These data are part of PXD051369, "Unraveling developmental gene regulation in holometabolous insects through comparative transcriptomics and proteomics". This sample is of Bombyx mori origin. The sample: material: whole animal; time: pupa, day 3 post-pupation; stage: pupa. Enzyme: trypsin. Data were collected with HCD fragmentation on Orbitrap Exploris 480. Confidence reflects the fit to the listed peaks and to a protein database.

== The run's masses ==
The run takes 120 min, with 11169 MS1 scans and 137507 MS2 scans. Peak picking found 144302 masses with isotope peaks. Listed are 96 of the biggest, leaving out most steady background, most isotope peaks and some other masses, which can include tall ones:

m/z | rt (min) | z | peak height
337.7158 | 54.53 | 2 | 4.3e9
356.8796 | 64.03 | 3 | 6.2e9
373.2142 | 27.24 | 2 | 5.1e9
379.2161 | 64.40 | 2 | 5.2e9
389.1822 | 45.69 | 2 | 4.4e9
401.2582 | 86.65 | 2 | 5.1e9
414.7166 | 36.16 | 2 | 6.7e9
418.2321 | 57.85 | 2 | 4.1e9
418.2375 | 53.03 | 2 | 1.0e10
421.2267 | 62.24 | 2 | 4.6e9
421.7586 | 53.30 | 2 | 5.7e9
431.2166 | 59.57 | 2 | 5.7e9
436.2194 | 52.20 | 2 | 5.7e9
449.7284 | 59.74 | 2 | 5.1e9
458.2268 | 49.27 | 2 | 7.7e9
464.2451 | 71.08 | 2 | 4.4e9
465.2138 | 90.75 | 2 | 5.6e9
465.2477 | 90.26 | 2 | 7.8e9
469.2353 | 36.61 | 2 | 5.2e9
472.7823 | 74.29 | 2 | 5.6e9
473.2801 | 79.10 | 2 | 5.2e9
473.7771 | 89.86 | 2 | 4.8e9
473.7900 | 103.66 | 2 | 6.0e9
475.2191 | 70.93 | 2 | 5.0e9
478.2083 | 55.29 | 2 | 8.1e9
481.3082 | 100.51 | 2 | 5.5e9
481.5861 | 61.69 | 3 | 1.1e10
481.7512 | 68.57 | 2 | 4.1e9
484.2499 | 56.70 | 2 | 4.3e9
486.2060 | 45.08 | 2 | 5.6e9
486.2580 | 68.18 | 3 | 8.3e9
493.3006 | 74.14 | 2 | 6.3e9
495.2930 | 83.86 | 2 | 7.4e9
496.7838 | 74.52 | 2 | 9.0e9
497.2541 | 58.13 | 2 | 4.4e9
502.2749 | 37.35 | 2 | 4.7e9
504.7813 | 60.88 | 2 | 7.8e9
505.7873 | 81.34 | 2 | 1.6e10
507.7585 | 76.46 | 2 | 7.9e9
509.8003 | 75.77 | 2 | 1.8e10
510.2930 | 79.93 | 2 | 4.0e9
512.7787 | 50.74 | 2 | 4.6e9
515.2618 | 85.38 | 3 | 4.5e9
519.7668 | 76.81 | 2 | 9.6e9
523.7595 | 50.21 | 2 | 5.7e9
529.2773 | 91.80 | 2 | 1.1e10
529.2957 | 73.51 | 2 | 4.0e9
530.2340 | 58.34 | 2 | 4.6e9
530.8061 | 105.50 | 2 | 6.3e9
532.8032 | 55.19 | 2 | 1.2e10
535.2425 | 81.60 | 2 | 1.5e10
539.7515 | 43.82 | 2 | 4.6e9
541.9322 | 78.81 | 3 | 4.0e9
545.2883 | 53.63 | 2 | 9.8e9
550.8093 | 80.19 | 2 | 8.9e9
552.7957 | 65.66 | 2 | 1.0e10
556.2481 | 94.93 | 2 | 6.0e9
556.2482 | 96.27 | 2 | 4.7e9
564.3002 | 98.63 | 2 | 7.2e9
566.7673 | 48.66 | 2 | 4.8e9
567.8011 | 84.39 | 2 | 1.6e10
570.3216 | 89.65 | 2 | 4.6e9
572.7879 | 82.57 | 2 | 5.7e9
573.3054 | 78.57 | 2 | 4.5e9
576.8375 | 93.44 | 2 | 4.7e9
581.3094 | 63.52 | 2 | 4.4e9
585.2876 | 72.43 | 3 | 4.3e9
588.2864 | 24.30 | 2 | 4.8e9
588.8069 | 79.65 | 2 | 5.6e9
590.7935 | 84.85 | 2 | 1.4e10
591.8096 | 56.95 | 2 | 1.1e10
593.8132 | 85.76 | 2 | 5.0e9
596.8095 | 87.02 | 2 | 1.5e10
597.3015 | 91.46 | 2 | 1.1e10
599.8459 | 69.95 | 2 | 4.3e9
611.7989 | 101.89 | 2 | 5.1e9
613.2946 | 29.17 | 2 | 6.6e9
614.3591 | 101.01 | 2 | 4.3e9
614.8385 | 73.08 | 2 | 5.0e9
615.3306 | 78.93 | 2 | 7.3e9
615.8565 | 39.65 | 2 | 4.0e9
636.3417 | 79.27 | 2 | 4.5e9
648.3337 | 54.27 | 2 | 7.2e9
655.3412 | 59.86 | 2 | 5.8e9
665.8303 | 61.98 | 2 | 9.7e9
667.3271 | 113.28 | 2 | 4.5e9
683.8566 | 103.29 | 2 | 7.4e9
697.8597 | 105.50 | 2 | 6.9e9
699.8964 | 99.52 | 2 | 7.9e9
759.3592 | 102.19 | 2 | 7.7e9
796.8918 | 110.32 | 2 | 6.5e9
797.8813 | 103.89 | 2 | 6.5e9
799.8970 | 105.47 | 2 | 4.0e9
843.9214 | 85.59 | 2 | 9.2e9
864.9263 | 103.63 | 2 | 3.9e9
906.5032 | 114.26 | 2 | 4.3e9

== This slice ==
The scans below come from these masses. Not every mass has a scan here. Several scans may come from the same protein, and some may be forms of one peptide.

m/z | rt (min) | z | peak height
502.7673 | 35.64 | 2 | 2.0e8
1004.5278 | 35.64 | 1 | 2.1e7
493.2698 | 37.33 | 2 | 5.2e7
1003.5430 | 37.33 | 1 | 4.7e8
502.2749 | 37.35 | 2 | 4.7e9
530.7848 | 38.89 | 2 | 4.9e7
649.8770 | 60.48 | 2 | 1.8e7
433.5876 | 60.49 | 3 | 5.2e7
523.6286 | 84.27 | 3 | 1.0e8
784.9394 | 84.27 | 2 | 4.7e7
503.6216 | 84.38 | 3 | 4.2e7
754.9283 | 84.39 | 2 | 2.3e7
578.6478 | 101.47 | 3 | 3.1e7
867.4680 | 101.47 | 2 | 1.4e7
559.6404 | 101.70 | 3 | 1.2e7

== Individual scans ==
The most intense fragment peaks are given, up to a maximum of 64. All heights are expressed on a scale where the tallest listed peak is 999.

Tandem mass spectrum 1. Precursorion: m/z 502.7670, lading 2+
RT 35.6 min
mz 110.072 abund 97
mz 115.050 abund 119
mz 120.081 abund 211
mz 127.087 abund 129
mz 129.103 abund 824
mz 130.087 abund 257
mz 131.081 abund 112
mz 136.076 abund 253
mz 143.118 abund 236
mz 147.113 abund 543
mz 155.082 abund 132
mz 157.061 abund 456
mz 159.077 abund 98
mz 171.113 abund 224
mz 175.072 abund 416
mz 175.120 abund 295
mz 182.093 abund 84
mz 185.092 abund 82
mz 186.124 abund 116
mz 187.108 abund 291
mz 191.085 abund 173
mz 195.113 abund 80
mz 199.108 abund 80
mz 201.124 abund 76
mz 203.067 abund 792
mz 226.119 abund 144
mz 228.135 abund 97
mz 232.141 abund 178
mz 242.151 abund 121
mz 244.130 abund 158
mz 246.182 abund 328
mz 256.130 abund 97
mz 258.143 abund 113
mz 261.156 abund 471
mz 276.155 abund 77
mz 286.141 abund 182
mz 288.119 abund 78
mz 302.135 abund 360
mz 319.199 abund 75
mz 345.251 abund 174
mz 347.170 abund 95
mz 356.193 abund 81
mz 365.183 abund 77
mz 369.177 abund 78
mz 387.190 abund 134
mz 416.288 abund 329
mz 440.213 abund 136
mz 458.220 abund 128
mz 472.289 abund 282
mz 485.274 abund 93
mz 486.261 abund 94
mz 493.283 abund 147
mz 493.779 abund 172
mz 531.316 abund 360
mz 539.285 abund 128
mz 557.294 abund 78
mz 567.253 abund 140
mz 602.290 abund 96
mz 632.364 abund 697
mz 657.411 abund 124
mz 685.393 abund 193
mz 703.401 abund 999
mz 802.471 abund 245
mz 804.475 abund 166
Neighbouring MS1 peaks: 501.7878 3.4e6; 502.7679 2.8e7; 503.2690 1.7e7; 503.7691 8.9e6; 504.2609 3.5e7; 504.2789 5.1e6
Peak labels: 703.401: y(7); 129.103: y(1)-H2O; 203.067: b(2); 632.364: y(6); 147.113: y(1); 175.072: a(2); 302.135: b(3); 531.316: y(5); 416.288: y(4); 246.182: y(2); 130.087: y(1)-NH3; 802.471: y(8); 143.118: int VA-CO; 171.113: int VA; 685.393: y(7)-H2O; 286.141: int DVA; 345.251: y(3); 387.190: int DVAT; 288.119: int ATN[Deamidated]
Potential peptides:
1. SDVATN[Deamidated]AVVK (0.99)

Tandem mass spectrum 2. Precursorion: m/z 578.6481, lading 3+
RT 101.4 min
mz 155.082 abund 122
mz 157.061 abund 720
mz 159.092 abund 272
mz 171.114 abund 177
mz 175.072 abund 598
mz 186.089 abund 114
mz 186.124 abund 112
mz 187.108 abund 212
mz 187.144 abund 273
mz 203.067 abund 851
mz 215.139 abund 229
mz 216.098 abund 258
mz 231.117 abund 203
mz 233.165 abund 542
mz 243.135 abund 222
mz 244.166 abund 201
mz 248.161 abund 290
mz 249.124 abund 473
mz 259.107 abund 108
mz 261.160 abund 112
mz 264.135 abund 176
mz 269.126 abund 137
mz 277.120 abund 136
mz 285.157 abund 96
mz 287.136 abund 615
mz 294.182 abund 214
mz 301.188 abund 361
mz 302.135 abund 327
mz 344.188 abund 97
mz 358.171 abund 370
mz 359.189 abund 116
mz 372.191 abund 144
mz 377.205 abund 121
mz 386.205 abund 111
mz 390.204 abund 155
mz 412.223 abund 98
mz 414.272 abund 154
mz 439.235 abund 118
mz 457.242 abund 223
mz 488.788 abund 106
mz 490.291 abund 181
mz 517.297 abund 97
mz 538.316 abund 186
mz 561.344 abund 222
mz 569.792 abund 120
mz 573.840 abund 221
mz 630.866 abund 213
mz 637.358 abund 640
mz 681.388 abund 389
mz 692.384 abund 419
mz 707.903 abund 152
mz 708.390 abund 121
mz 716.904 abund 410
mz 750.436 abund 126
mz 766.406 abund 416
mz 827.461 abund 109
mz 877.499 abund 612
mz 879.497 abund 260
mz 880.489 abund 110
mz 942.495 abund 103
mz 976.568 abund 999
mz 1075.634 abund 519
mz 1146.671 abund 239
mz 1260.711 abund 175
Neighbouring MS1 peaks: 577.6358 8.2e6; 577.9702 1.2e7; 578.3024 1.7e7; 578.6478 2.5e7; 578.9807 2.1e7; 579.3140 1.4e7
Relative to scan 1, this peptide measures about 729.40 Da heavier. Recurring here: scan 1's b(2) and b(3). Moved by the same mass: scan 1's y(5) to 1260.711 (y(11) here).
Peak labels: 976.568: y(8); 203.067: b(2); 287.136: int ATN; 877.499: y(7); 175.072: a(2); 233.165: int FL-CO; 1075.634: y(9); 692.384: y(6); 716.904: y(13)²⁺; 681.388: y(12)²⁺; 358.171: int ATNA; 301.188: y(3); 302.135: b(3); 216.098: int TN; 1146.671: y(10); 561.344: y(5); 573.840: y(10)²⁺; 630.866: y(11)²⁺; 244.166: y(2); 538.316: y(9)²⁺; 171.114: int VA; 1260.711: y(11); 414.272: y(4); 707.903: y(13)-H2O²⁺; 269.126: int ATN-H2O; 155.082: int GP; 708.390: y(13)-NH3²⁺; 186.089: int NA; 261.160: int FL; 386.205: int VATN; 488.788: y(8)²⁺; 285.157: int NAV
Potential peptides:
1. SDVATNAVVK[Carbamidomethyl]MFLGPK (0.75)
2. other (0.25)

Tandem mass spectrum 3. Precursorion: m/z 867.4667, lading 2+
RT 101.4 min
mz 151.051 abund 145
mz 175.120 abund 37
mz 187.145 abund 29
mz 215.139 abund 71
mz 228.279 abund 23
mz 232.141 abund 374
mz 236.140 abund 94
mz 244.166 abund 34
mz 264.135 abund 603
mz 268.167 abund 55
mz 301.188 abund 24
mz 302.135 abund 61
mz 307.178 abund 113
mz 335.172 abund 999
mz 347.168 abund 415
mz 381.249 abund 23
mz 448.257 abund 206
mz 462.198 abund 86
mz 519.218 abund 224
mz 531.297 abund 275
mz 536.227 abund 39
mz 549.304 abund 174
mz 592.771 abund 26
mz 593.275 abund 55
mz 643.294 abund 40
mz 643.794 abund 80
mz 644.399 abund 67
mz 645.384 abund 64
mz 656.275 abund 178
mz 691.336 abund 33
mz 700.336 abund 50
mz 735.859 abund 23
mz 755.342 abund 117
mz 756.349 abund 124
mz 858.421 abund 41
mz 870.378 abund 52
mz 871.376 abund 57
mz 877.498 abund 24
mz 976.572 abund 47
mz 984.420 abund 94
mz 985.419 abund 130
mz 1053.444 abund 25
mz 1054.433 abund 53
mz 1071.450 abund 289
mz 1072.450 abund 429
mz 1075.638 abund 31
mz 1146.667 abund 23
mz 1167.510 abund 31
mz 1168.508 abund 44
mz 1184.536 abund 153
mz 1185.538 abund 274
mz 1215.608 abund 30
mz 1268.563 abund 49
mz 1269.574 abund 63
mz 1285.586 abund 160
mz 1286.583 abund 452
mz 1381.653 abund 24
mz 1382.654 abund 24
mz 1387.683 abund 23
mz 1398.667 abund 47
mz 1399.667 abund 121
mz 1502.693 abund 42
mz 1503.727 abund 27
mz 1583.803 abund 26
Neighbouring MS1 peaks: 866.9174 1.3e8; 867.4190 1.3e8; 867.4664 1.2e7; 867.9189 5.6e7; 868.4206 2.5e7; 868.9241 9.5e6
Peak labels: 302.135: b(3); 976.572: y(8); 244.166: y(2); 1075.638: y(9); 877.498: y(7); 301.188: y(3); 1146.667: y(10)
Potential peptides:
1. SDVATNAVVKM[Carbamidomethyl]FLGPK (0.25)
2. SDVATNAVVK[Carbamidomethyl]MFLGPK (0.10)
3. other (0.65)
The doubt is over which residue is modified.

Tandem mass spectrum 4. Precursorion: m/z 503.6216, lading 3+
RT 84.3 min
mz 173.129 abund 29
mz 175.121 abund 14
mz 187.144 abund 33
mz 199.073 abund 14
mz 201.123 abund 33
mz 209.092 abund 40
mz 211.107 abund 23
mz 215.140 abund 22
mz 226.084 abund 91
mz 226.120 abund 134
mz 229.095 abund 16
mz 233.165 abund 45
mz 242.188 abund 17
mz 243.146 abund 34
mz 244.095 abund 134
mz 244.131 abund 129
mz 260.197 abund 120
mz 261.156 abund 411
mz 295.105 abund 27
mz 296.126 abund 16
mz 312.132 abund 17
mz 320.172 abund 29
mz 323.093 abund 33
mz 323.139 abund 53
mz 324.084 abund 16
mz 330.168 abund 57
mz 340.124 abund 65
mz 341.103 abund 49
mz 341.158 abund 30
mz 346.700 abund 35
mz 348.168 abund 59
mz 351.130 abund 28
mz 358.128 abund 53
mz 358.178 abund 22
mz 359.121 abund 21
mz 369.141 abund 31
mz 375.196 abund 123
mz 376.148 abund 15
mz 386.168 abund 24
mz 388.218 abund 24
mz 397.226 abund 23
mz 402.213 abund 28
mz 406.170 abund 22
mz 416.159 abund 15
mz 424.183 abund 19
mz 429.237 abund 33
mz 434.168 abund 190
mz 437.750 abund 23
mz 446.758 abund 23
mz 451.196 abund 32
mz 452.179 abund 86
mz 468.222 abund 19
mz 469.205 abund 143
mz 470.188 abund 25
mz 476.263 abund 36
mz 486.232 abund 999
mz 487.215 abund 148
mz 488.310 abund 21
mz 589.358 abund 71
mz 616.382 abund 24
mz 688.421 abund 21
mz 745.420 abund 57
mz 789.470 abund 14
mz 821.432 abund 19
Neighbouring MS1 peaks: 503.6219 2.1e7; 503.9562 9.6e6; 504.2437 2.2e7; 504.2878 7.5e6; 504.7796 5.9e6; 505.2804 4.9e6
Peak labels: 260.197: y(2); 589.358: y(5); 348.168: b(3); 476.263: b(4); 320.172: a(3); 402.213: b(7)-H2O²⁺; 211.107: b(2); 688.421: y(6); 488.310: y(4); 821.432: b(7); 242.188: y(2)-H2O; 789.470: y(7)
Potential peptides:
1. LN[Ammonia-loss]HKPFTVTIDIK (0.40)
2. other (0.60)

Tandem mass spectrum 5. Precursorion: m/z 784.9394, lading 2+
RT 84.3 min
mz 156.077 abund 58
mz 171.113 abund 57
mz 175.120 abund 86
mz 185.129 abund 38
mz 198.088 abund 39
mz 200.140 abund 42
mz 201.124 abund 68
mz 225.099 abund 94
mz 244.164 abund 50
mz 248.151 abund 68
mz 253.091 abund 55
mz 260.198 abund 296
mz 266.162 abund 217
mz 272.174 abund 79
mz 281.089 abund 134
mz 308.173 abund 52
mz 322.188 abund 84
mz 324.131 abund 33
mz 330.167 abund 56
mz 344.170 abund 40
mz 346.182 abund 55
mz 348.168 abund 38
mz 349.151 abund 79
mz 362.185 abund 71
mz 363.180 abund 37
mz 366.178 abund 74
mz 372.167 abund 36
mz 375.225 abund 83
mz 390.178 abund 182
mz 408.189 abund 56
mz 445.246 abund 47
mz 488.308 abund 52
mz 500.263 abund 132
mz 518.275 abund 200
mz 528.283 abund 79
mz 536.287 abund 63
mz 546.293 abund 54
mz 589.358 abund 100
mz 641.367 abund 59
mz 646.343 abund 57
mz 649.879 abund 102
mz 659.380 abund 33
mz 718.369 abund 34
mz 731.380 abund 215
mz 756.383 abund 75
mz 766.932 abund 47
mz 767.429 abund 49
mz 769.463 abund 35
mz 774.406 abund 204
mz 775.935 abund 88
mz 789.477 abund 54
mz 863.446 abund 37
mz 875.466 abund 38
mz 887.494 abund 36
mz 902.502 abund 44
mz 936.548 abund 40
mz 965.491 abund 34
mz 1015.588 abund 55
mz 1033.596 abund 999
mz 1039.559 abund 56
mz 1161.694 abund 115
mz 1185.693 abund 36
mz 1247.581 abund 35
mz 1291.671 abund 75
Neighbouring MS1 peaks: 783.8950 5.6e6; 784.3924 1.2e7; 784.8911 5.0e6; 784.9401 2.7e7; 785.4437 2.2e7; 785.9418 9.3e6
Peak labels: 1033.596: y(9); 260.198: y(2); 266.162: int HK; 1161.694: y(10); 649.879: y(11)²⁺; 589.358: y(5); 775.935: parent-H2O²⁺; 375.225: y(3); 1291.671: b(11)-H2O; 201.124: int TV; 641.367: y(11)-NH3²⁺; 646.343: b(11)-H2O²⁺; 330.167: int TID; 1015.588: y(9)-H2O; 546.293: int PFTVT; 789.477: y(7); 488.308: y(4); 445.246: int PFTV; 936.548: y(8); 863.446: b(7)-H2O; 659.380: int PFTVTI
Potential peptides:
1. [Carbamyl]-LNHKPFTVTIDIK (0.90)

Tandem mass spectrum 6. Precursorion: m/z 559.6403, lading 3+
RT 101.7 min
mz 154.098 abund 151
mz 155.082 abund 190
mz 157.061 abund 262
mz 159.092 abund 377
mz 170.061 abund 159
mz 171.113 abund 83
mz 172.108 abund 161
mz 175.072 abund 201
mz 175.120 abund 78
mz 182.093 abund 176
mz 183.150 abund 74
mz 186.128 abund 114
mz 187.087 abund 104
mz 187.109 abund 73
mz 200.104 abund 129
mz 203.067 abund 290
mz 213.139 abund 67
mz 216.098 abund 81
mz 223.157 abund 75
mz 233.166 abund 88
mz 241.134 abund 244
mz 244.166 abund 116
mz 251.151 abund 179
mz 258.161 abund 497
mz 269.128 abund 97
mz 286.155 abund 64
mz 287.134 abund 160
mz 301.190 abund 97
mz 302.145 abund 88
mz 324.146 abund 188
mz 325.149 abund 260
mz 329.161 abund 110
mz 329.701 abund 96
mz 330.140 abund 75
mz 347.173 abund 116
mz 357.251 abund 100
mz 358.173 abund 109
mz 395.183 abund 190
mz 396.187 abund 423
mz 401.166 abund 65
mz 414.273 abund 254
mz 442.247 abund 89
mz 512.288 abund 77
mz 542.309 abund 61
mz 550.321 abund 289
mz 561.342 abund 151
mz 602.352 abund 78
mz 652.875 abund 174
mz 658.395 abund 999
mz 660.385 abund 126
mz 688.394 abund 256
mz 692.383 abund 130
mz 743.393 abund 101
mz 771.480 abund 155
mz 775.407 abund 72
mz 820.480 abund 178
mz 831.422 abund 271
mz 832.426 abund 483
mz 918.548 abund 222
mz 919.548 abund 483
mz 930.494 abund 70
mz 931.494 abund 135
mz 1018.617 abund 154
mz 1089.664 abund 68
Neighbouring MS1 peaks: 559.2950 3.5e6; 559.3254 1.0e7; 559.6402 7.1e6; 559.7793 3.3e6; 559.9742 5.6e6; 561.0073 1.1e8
Peak labels: 919.548: y(8); 203.067: b(2); 688.394: y(13)²⁺; 414.273: y(4); 175.072: a(2); 820.480: y(7); 652.875: y(12)²⁺; 287.134: int ATN; 1018.617: y(9); 561.342: y(5); 692.383: y(6); 244.166: y(2); 358.173: int ATNA; 301.190: y(3); 269.128: int ATN-H2O; 602.352: y(11)²⁺; 1089.664: y(10)
Potential peptides:
1. SDVATNAVVKMFLGPK (0.99)

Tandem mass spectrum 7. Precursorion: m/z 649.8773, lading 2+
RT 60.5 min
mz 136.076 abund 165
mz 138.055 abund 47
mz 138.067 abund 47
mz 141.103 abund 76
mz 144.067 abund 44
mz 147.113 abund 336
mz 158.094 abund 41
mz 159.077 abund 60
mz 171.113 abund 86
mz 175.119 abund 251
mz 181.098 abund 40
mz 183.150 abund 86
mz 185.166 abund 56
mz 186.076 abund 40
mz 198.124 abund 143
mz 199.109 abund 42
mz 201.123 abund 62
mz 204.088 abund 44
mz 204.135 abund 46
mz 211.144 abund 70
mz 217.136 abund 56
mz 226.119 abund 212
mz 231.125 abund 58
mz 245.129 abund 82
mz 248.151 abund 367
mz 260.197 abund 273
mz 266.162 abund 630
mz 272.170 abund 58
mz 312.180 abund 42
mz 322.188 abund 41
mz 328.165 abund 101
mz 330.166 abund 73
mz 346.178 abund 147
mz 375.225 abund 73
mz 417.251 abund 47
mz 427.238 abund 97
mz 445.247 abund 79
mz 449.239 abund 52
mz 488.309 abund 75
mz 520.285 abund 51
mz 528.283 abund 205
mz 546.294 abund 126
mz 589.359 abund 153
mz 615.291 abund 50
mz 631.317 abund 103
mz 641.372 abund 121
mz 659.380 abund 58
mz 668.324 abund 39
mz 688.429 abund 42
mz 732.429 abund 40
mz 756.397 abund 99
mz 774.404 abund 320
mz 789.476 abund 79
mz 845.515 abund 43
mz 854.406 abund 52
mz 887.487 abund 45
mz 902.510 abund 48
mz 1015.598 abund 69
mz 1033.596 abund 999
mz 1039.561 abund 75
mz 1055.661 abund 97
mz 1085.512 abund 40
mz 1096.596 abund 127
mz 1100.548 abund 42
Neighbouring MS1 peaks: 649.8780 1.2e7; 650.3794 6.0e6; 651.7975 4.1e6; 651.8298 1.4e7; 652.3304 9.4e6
Compared with scan 5, this peptide measures about 270.12 Da lighter. Shared peaks include scan 5's y(2), y(3), y(4), y(5), y(7) and y(9).
Peak labels: 1033.596: y(9); 266.162: b(2); 248.151: b(2)-H2O; 147.113: y(1); 260.197: y(2); 589.359: y(5); 346.178: int PFT; 546.294: int PFTVT; 328.165: int PFT-H2O; 245.129: int PF; 445.247: int PFTV; 789.476: y(7); 488.309: y(4); 1039.561: b(9); 375.225: y(3); 330.166: int TID; 201.123: int TV; 659.380: int PFTVTI; 217.136: int PF-CO; 449.239: int FTVT; 520.285: b(9)²⁺; 688.429: y(6)
Potential peptides:
1. HKPFTVTIDIK (0.99)

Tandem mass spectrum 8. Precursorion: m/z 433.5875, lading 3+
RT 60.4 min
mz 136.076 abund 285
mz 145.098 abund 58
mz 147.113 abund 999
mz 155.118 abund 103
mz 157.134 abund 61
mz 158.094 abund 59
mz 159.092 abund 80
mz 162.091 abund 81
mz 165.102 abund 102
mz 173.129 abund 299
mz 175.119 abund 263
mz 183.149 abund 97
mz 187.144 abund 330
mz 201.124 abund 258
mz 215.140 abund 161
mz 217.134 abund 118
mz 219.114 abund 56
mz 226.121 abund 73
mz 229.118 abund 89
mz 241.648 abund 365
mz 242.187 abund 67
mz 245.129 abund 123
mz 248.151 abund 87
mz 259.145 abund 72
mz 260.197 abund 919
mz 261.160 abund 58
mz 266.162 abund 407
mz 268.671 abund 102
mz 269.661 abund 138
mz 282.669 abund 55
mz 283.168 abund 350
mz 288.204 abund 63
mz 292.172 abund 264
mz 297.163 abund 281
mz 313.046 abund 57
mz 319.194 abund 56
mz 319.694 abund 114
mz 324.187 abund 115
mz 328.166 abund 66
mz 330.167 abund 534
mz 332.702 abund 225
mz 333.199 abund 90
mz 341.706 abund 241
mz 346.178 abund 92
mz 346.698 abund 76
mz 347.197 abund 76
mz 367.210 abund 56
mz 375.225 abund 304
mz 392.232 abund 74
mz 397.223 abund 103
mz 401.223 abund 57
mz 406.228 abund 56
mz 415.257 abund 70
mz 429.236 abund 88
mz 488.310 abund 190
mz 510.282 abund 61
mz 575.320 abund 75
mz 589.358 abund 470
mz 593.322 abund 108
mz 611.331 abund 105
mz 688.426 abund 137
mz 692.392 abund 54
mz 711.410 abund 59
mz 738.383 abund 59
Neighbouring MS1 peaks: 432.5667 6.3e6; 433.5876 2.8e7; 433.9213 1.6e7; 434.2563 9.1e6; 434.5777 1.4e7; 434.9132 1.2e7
The same neutral mass as scan 7, at another charge and at about the same time. Shared peaks include that scan's b(2), y(1), y(2), y(3), y(4), y(5) and y(6).
Peak labels: 147.113: y(1); 260.197: y(2); 330.167: int TID; 589.358: y(5); 266.162: b(2); 187.144: int TI-CO; 375.225: y(3); 173.129: int TV-CO; 297.163: b(5)-H2O²⁺; 201.124: int TV; 488.310: y(4); 215.140: int TI; 688.426: y(6); 245.129: int PF; 217.134: int PF-CO; 593.322: b(5)-H2O; 611.331: b(5); 397.223: b(7)-H2O²⁺; 346.178: int PFT; 229.118: int ID; 429.236: int VTID; 248.151: b(2)-H2O; 346.698: b(6)-H2O²⁺; 415.257: int TVTI; 242.187: y(2)-H2O; 328.166: int PFT-H2O; 510.282: b(4); 406.228: b(7)²⁺; 692.392: b(6)-H2O
Potential peptides:
1. HKPFTVTIDIK (0.99)

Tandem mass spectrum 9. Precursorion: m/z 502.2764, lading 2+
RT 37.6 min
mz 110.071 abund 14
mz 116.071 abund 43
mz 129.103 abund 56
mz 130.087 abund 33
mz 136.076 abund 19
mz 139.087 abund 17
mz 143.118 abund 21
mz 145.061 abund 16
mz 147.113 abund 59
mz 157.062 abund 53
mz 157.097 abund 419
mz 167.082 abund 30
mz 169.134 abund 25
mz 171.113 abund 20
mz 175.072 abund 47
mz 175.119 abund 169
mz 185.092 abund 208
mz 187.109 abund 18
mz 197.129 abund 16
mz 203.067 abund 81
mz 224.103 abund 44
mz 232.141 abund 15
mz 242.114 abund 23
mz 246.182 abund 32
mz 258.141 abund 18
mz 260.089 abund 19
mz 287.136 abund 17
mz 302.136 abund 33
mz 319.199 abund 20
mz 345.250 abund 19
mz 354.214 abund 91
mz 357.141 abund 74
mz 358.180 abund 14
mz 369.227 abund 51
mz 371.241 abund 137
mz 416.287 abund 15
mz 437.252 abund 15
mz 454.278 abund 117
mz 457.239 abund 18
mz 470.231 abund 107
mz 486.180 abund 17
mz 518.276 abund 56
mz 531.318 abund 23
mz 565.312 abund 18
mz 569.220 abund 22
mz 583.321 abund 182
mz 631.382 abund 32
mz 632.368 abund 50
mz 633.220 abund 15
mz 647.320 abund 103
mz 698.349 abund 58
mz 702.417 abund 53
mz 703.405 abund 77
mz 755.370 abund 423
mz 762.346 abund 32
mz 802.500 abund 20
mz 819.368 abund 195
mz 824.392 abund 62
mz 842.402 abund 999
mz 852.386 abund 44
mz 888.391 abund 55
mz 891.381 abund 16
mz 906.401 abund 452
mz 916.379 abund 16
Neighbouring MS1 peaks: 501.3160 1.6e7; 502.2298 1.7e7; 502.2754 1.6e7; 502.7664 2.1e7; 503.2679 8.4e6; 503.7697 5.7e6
Compared with scan 1, the neutral mass is about 0.98 Da lighter. Shared peaks include that scan's b(2), b(3), y(1), y(2), y(3) and y(4). Moved by the same mass: scan 1's y(6) to 631.382, y(7) to 702.417.
Peak labels: 203.067: b(2); 147.113: y(1); 129.103: y(1)-H2O; 702.417: y(7); 175.072: a(2); 302.136: b(3); 130.087: y(1)-NH3; 246.182: y(2); 631.382: y(6); 345.250: y(3); 416.287: y(4)
Potential peptides:
1. SDVATNAVVK (0.90)

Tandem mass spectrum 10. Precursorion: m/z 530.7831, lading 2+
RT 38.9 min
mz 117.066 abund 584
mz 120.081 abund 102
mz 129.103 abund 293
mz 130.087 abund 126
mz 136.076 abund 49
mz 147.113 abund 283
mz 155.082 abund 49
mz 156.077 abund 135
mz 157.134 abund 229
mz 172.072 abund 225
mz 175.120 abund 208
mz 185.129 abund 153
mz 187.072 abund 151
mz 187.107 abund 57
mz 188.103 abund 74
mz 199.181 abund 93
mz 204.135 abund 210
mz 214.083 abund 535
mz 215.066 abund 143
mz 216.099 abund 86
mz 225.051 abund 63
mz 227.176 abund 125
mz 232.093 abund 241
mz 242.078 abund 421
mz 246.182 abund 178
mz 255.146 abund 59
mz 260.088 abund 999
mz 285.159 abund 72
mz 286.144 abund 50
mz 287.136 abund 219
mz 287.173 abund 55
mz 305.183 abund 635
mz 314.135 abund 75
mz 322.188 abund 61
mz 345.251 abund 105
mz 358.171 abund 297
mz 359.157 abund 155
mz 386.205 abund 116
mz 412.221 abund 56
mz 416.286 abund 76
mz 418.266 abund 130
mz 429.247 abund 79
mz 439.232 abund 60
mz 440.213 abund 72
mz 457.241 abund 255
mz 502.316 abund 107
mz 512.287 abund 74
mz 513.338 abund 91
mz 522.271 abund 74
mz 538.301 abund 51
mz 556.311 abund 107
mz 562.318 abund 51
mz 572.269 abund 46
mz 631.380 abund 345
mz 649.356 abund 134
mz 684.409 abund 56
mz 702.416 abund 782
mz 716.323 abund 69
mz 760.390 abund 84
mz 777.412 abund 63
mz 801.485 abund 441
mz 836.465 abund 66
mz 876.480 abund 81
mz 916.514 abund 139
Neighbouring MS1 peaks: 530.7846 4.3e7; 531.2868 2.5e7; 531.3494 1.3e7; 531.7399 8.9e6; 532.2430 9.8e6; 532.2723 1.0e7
Against scan 9, this peptide measures about 57.01 Da heavier. Shared peaks include that scan's y(1), y(2), y(3), y(4), y(6) and y(7). Moved by the same mass: scan 9's b(3) to 359.157.
Peak labels: 260.088: b(2); 702.416: y(7); 117.066: a(1); 801.485: y(8); 242.078: b(2)-H2O; 631.380: y(6); 358.171: int ATNA; 129.103: y(1)-H2O; 147.113: y(1); 232.093: a(2); 287.136: int ATN; 246.182: y(2); 359.157: b(3); 916.514: y(9); 130.087: y(1)-NH3; 386.205: int VATN; 345.251: y(3); 216.099: int TN; 416.286: y(4); 188.103: int TN-CO; 522.271: parent-NH3²⁺; 285.159: int NAV; 716.323: b(7); 684.409: y(7)-H2O
Potential peptides:
1. [Carbamidomethyl]-SDVATNAVVK (0.85)
2. other (0.15)

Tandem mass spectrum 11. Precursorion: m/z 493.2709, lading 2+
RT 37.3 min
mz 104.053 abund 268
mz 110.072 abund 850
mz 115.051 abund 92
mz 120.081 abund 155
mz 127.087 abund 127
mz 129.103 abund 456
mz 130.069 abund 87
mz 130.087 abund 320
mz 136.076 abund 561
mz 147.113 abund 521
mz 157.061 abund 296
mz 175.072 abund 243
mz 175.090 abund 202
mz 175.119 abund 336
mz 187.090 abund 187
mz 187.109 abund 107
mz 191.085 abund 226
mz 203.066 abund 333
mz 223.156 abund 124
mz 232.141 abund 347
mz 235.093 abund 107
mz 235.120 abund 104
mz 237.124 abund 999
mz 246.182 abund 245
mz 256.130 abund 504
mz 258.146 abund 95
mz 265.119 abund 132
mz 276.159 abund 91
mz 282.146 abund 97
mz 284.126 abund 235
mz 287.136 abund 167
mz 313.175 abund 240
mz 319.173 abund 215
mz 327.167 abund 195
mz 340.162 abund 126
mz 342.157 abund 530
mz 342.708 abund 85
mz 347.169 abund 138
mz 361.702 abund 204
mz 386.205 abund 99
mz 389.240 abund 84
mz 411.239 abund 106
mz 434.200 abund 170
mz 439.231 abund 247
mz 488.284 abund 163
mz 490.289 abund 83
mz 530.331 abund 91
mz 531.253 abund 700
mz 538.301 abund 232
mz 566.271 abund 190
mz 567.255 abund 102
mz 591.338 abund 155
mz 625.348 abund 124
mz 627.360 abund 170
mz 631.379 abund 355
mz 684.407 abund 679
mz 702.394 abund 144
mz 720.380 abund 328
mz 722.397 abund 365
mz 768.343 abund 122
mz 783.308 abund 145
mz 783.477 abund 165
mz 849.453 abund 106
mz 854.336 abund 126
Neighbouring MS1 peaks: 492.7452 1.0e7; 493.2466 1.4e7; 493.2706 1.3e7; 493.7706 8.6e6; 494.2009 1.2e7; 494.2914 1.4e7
Peak labels: 684.407: y(7); 147.113: y(1); 129.103: y(1)-H2O; 203.066: b(2); 130.087: y(1)-NH3; 246.182: y(2); 175.072: a(2); 284.126: b(3)-H2O; 783.477: y(8); 530.331: y(5); 342.708: y(7)²⁺
Potential peptides:
1. SDVAT[Dehydrated]NAVVK (0.25)
2. other (0.75)

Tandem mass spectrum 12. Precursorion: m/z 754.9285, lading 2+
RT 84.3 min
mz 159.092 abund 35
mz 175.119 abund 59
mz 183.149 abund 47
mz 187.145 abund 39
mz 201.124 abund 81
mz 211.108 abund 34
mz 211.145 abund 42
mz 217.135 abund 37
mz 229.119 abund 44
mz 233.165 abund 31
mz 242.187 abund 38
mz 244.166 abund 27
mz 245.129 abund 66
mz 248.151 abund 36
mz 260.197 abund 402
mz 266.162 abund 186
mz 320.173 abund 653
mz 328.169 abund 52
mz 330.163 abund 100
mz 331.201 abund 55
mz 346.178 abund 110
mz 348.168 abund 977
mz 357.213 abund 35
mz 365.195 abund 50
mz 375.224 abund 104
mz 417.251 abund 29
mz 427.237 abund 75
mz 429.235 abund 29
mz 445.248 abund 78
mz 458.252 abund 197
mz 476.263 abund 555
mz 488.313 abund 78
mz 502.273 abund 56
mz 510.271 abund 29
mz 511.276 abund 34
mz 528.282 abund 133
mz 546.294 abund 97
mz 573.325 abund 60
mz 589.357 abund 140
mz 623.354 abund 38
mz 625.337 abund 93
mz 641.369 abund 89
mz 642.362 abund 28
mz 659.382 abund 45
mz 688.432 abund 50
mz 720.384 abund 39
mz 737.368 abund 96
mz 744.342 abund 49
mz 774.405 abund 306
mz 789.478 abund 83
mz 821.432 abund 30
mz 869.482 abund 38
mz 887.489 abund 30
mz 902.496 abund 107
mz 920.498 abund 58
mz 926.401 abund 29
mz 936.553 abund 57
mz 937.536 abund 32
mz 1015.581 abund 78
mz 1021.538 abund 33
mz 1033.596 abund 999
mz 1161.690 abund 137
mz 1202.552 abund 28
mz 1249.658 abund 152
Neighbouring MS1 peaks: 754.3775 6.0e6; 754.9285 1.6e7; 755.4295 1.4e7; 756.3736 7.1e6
Relative to scan 5, the neutral mass is about 60.02 Da lighter. Recurring here: that scan's y(2), y(3), y(4), y(5), y(7), y(8), y(9) and y(10).
Peak labels: 1033.596: y(9); 348.168: b(3); 320.173: a(3); 476.263: b(4); 260.197: y(2); 458.252: b(4)-H2O; 266.162: int HK; 1249.658: b(11); 589.357: y(5); 1161.690: y(10); 346.178: int PFT; 902.496: b(8)-H2O; 375.224: y(3); 546.294: int PFTVT; 625.337: b(11)²⁺; 641.369: y(11)-NH3²⁺; 789.478: y(7); 201.124: int TV; 1015.581: y(9)-H2O; 488.313: y(4); 445.248: int PFTV; 245.129: int PF; 920.498: b(8); 936.553: y(8); 502.273: b(9)-H2O²⁺; 328.169: int PFT-H2O; 688.432: y(6); 659.382: int PFTVTI; 229.119: int ID; 720.384: b(6); 242.187: y(2)-H2O; 217.135: int PF-CO; 357.213: y(3)-H2O; 511.276: b(9)²⁺; 211.108: b(2); 1021.538: b(9); 821.432: b(7); 429.235: int VTID
Potential peptides:
1. LN[Ammonia-loss]HKPFTVTIDIK (0.65)
2. other (0.35)

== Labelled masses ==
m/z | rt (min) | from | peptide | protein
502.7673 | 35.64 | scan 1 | SDVATN[Deamidated]AVVK | Arylphorin (G9I6Y1)
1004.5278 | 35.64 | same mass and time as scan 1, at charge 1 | SDVATN[Deamidated]AVVK | Arylphorin (G9I6Y1)
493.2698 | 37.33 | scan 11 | SDVAT[Dehydrated]NAVVK (only a guess) | Arylphorin (G9I6Y1), if the peptide is right
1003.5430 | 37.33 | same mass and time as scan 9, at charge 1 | SDVATNAVVK | Arylphorin (G9I6Y1)
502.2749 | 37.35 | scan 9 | SDVATNAVVK | Arylphorin (G9I6Y1)
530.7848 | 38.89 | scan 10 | [Carbamidomethyl]-SDVATNAVVK | Arylphorin (G9I6Y1)
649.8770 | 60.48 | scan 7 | HKPFTVTIDIK | Arylphorin (G9I6Y1)
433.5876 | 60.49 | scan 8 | HKPFTVTIDIK | Arylphorin (G9I6Y1)
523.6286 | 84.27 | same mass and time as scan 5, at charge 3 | [Carbamyl]-LNHKPFTVTIDIK | Arylphorin (G9I6Y1)
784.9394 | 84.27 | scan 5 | [Carbamyl]-LNHKPFTVTIDIK | Arylphorin (G9I6Y1)
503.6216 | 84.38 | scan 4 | LN[Ammonia-loss]HKPFTVTIDIK (only a guess) | Arylphorin (G9I6Y1), if the peptide is right
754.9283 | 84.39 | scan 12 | LN[Ammonia-loss]HKPFTVTIDIK (uncertain) | Arylphorin (G9I6Y1), if the peptide is right
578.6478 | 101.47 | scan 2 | SDVATNAVVK[Carbamidomethyl]MFLGPK (uncertain) | Arylphorin (G9I6Y1), if the peptide is right
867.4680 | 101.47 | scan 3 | SDVATNAVVKM[Carbamidomethyl]FLGPK (only a guess) | Arylphorin (G9I6Y1), if the peptide is right
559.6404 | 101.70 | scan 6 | SDVATNAVVKMFLGPK | Arylphorin (G9I6Y1)

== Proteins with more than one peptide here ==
- Scans 1, 5, 6, 7, 8, 9 and 10: 4 peptides of Arylphorin (100862800, G9I6Y1). These scans cover residues 501-529 of its 696 residues. Scans 2, 3, 4, 11 and 12 may belong here too.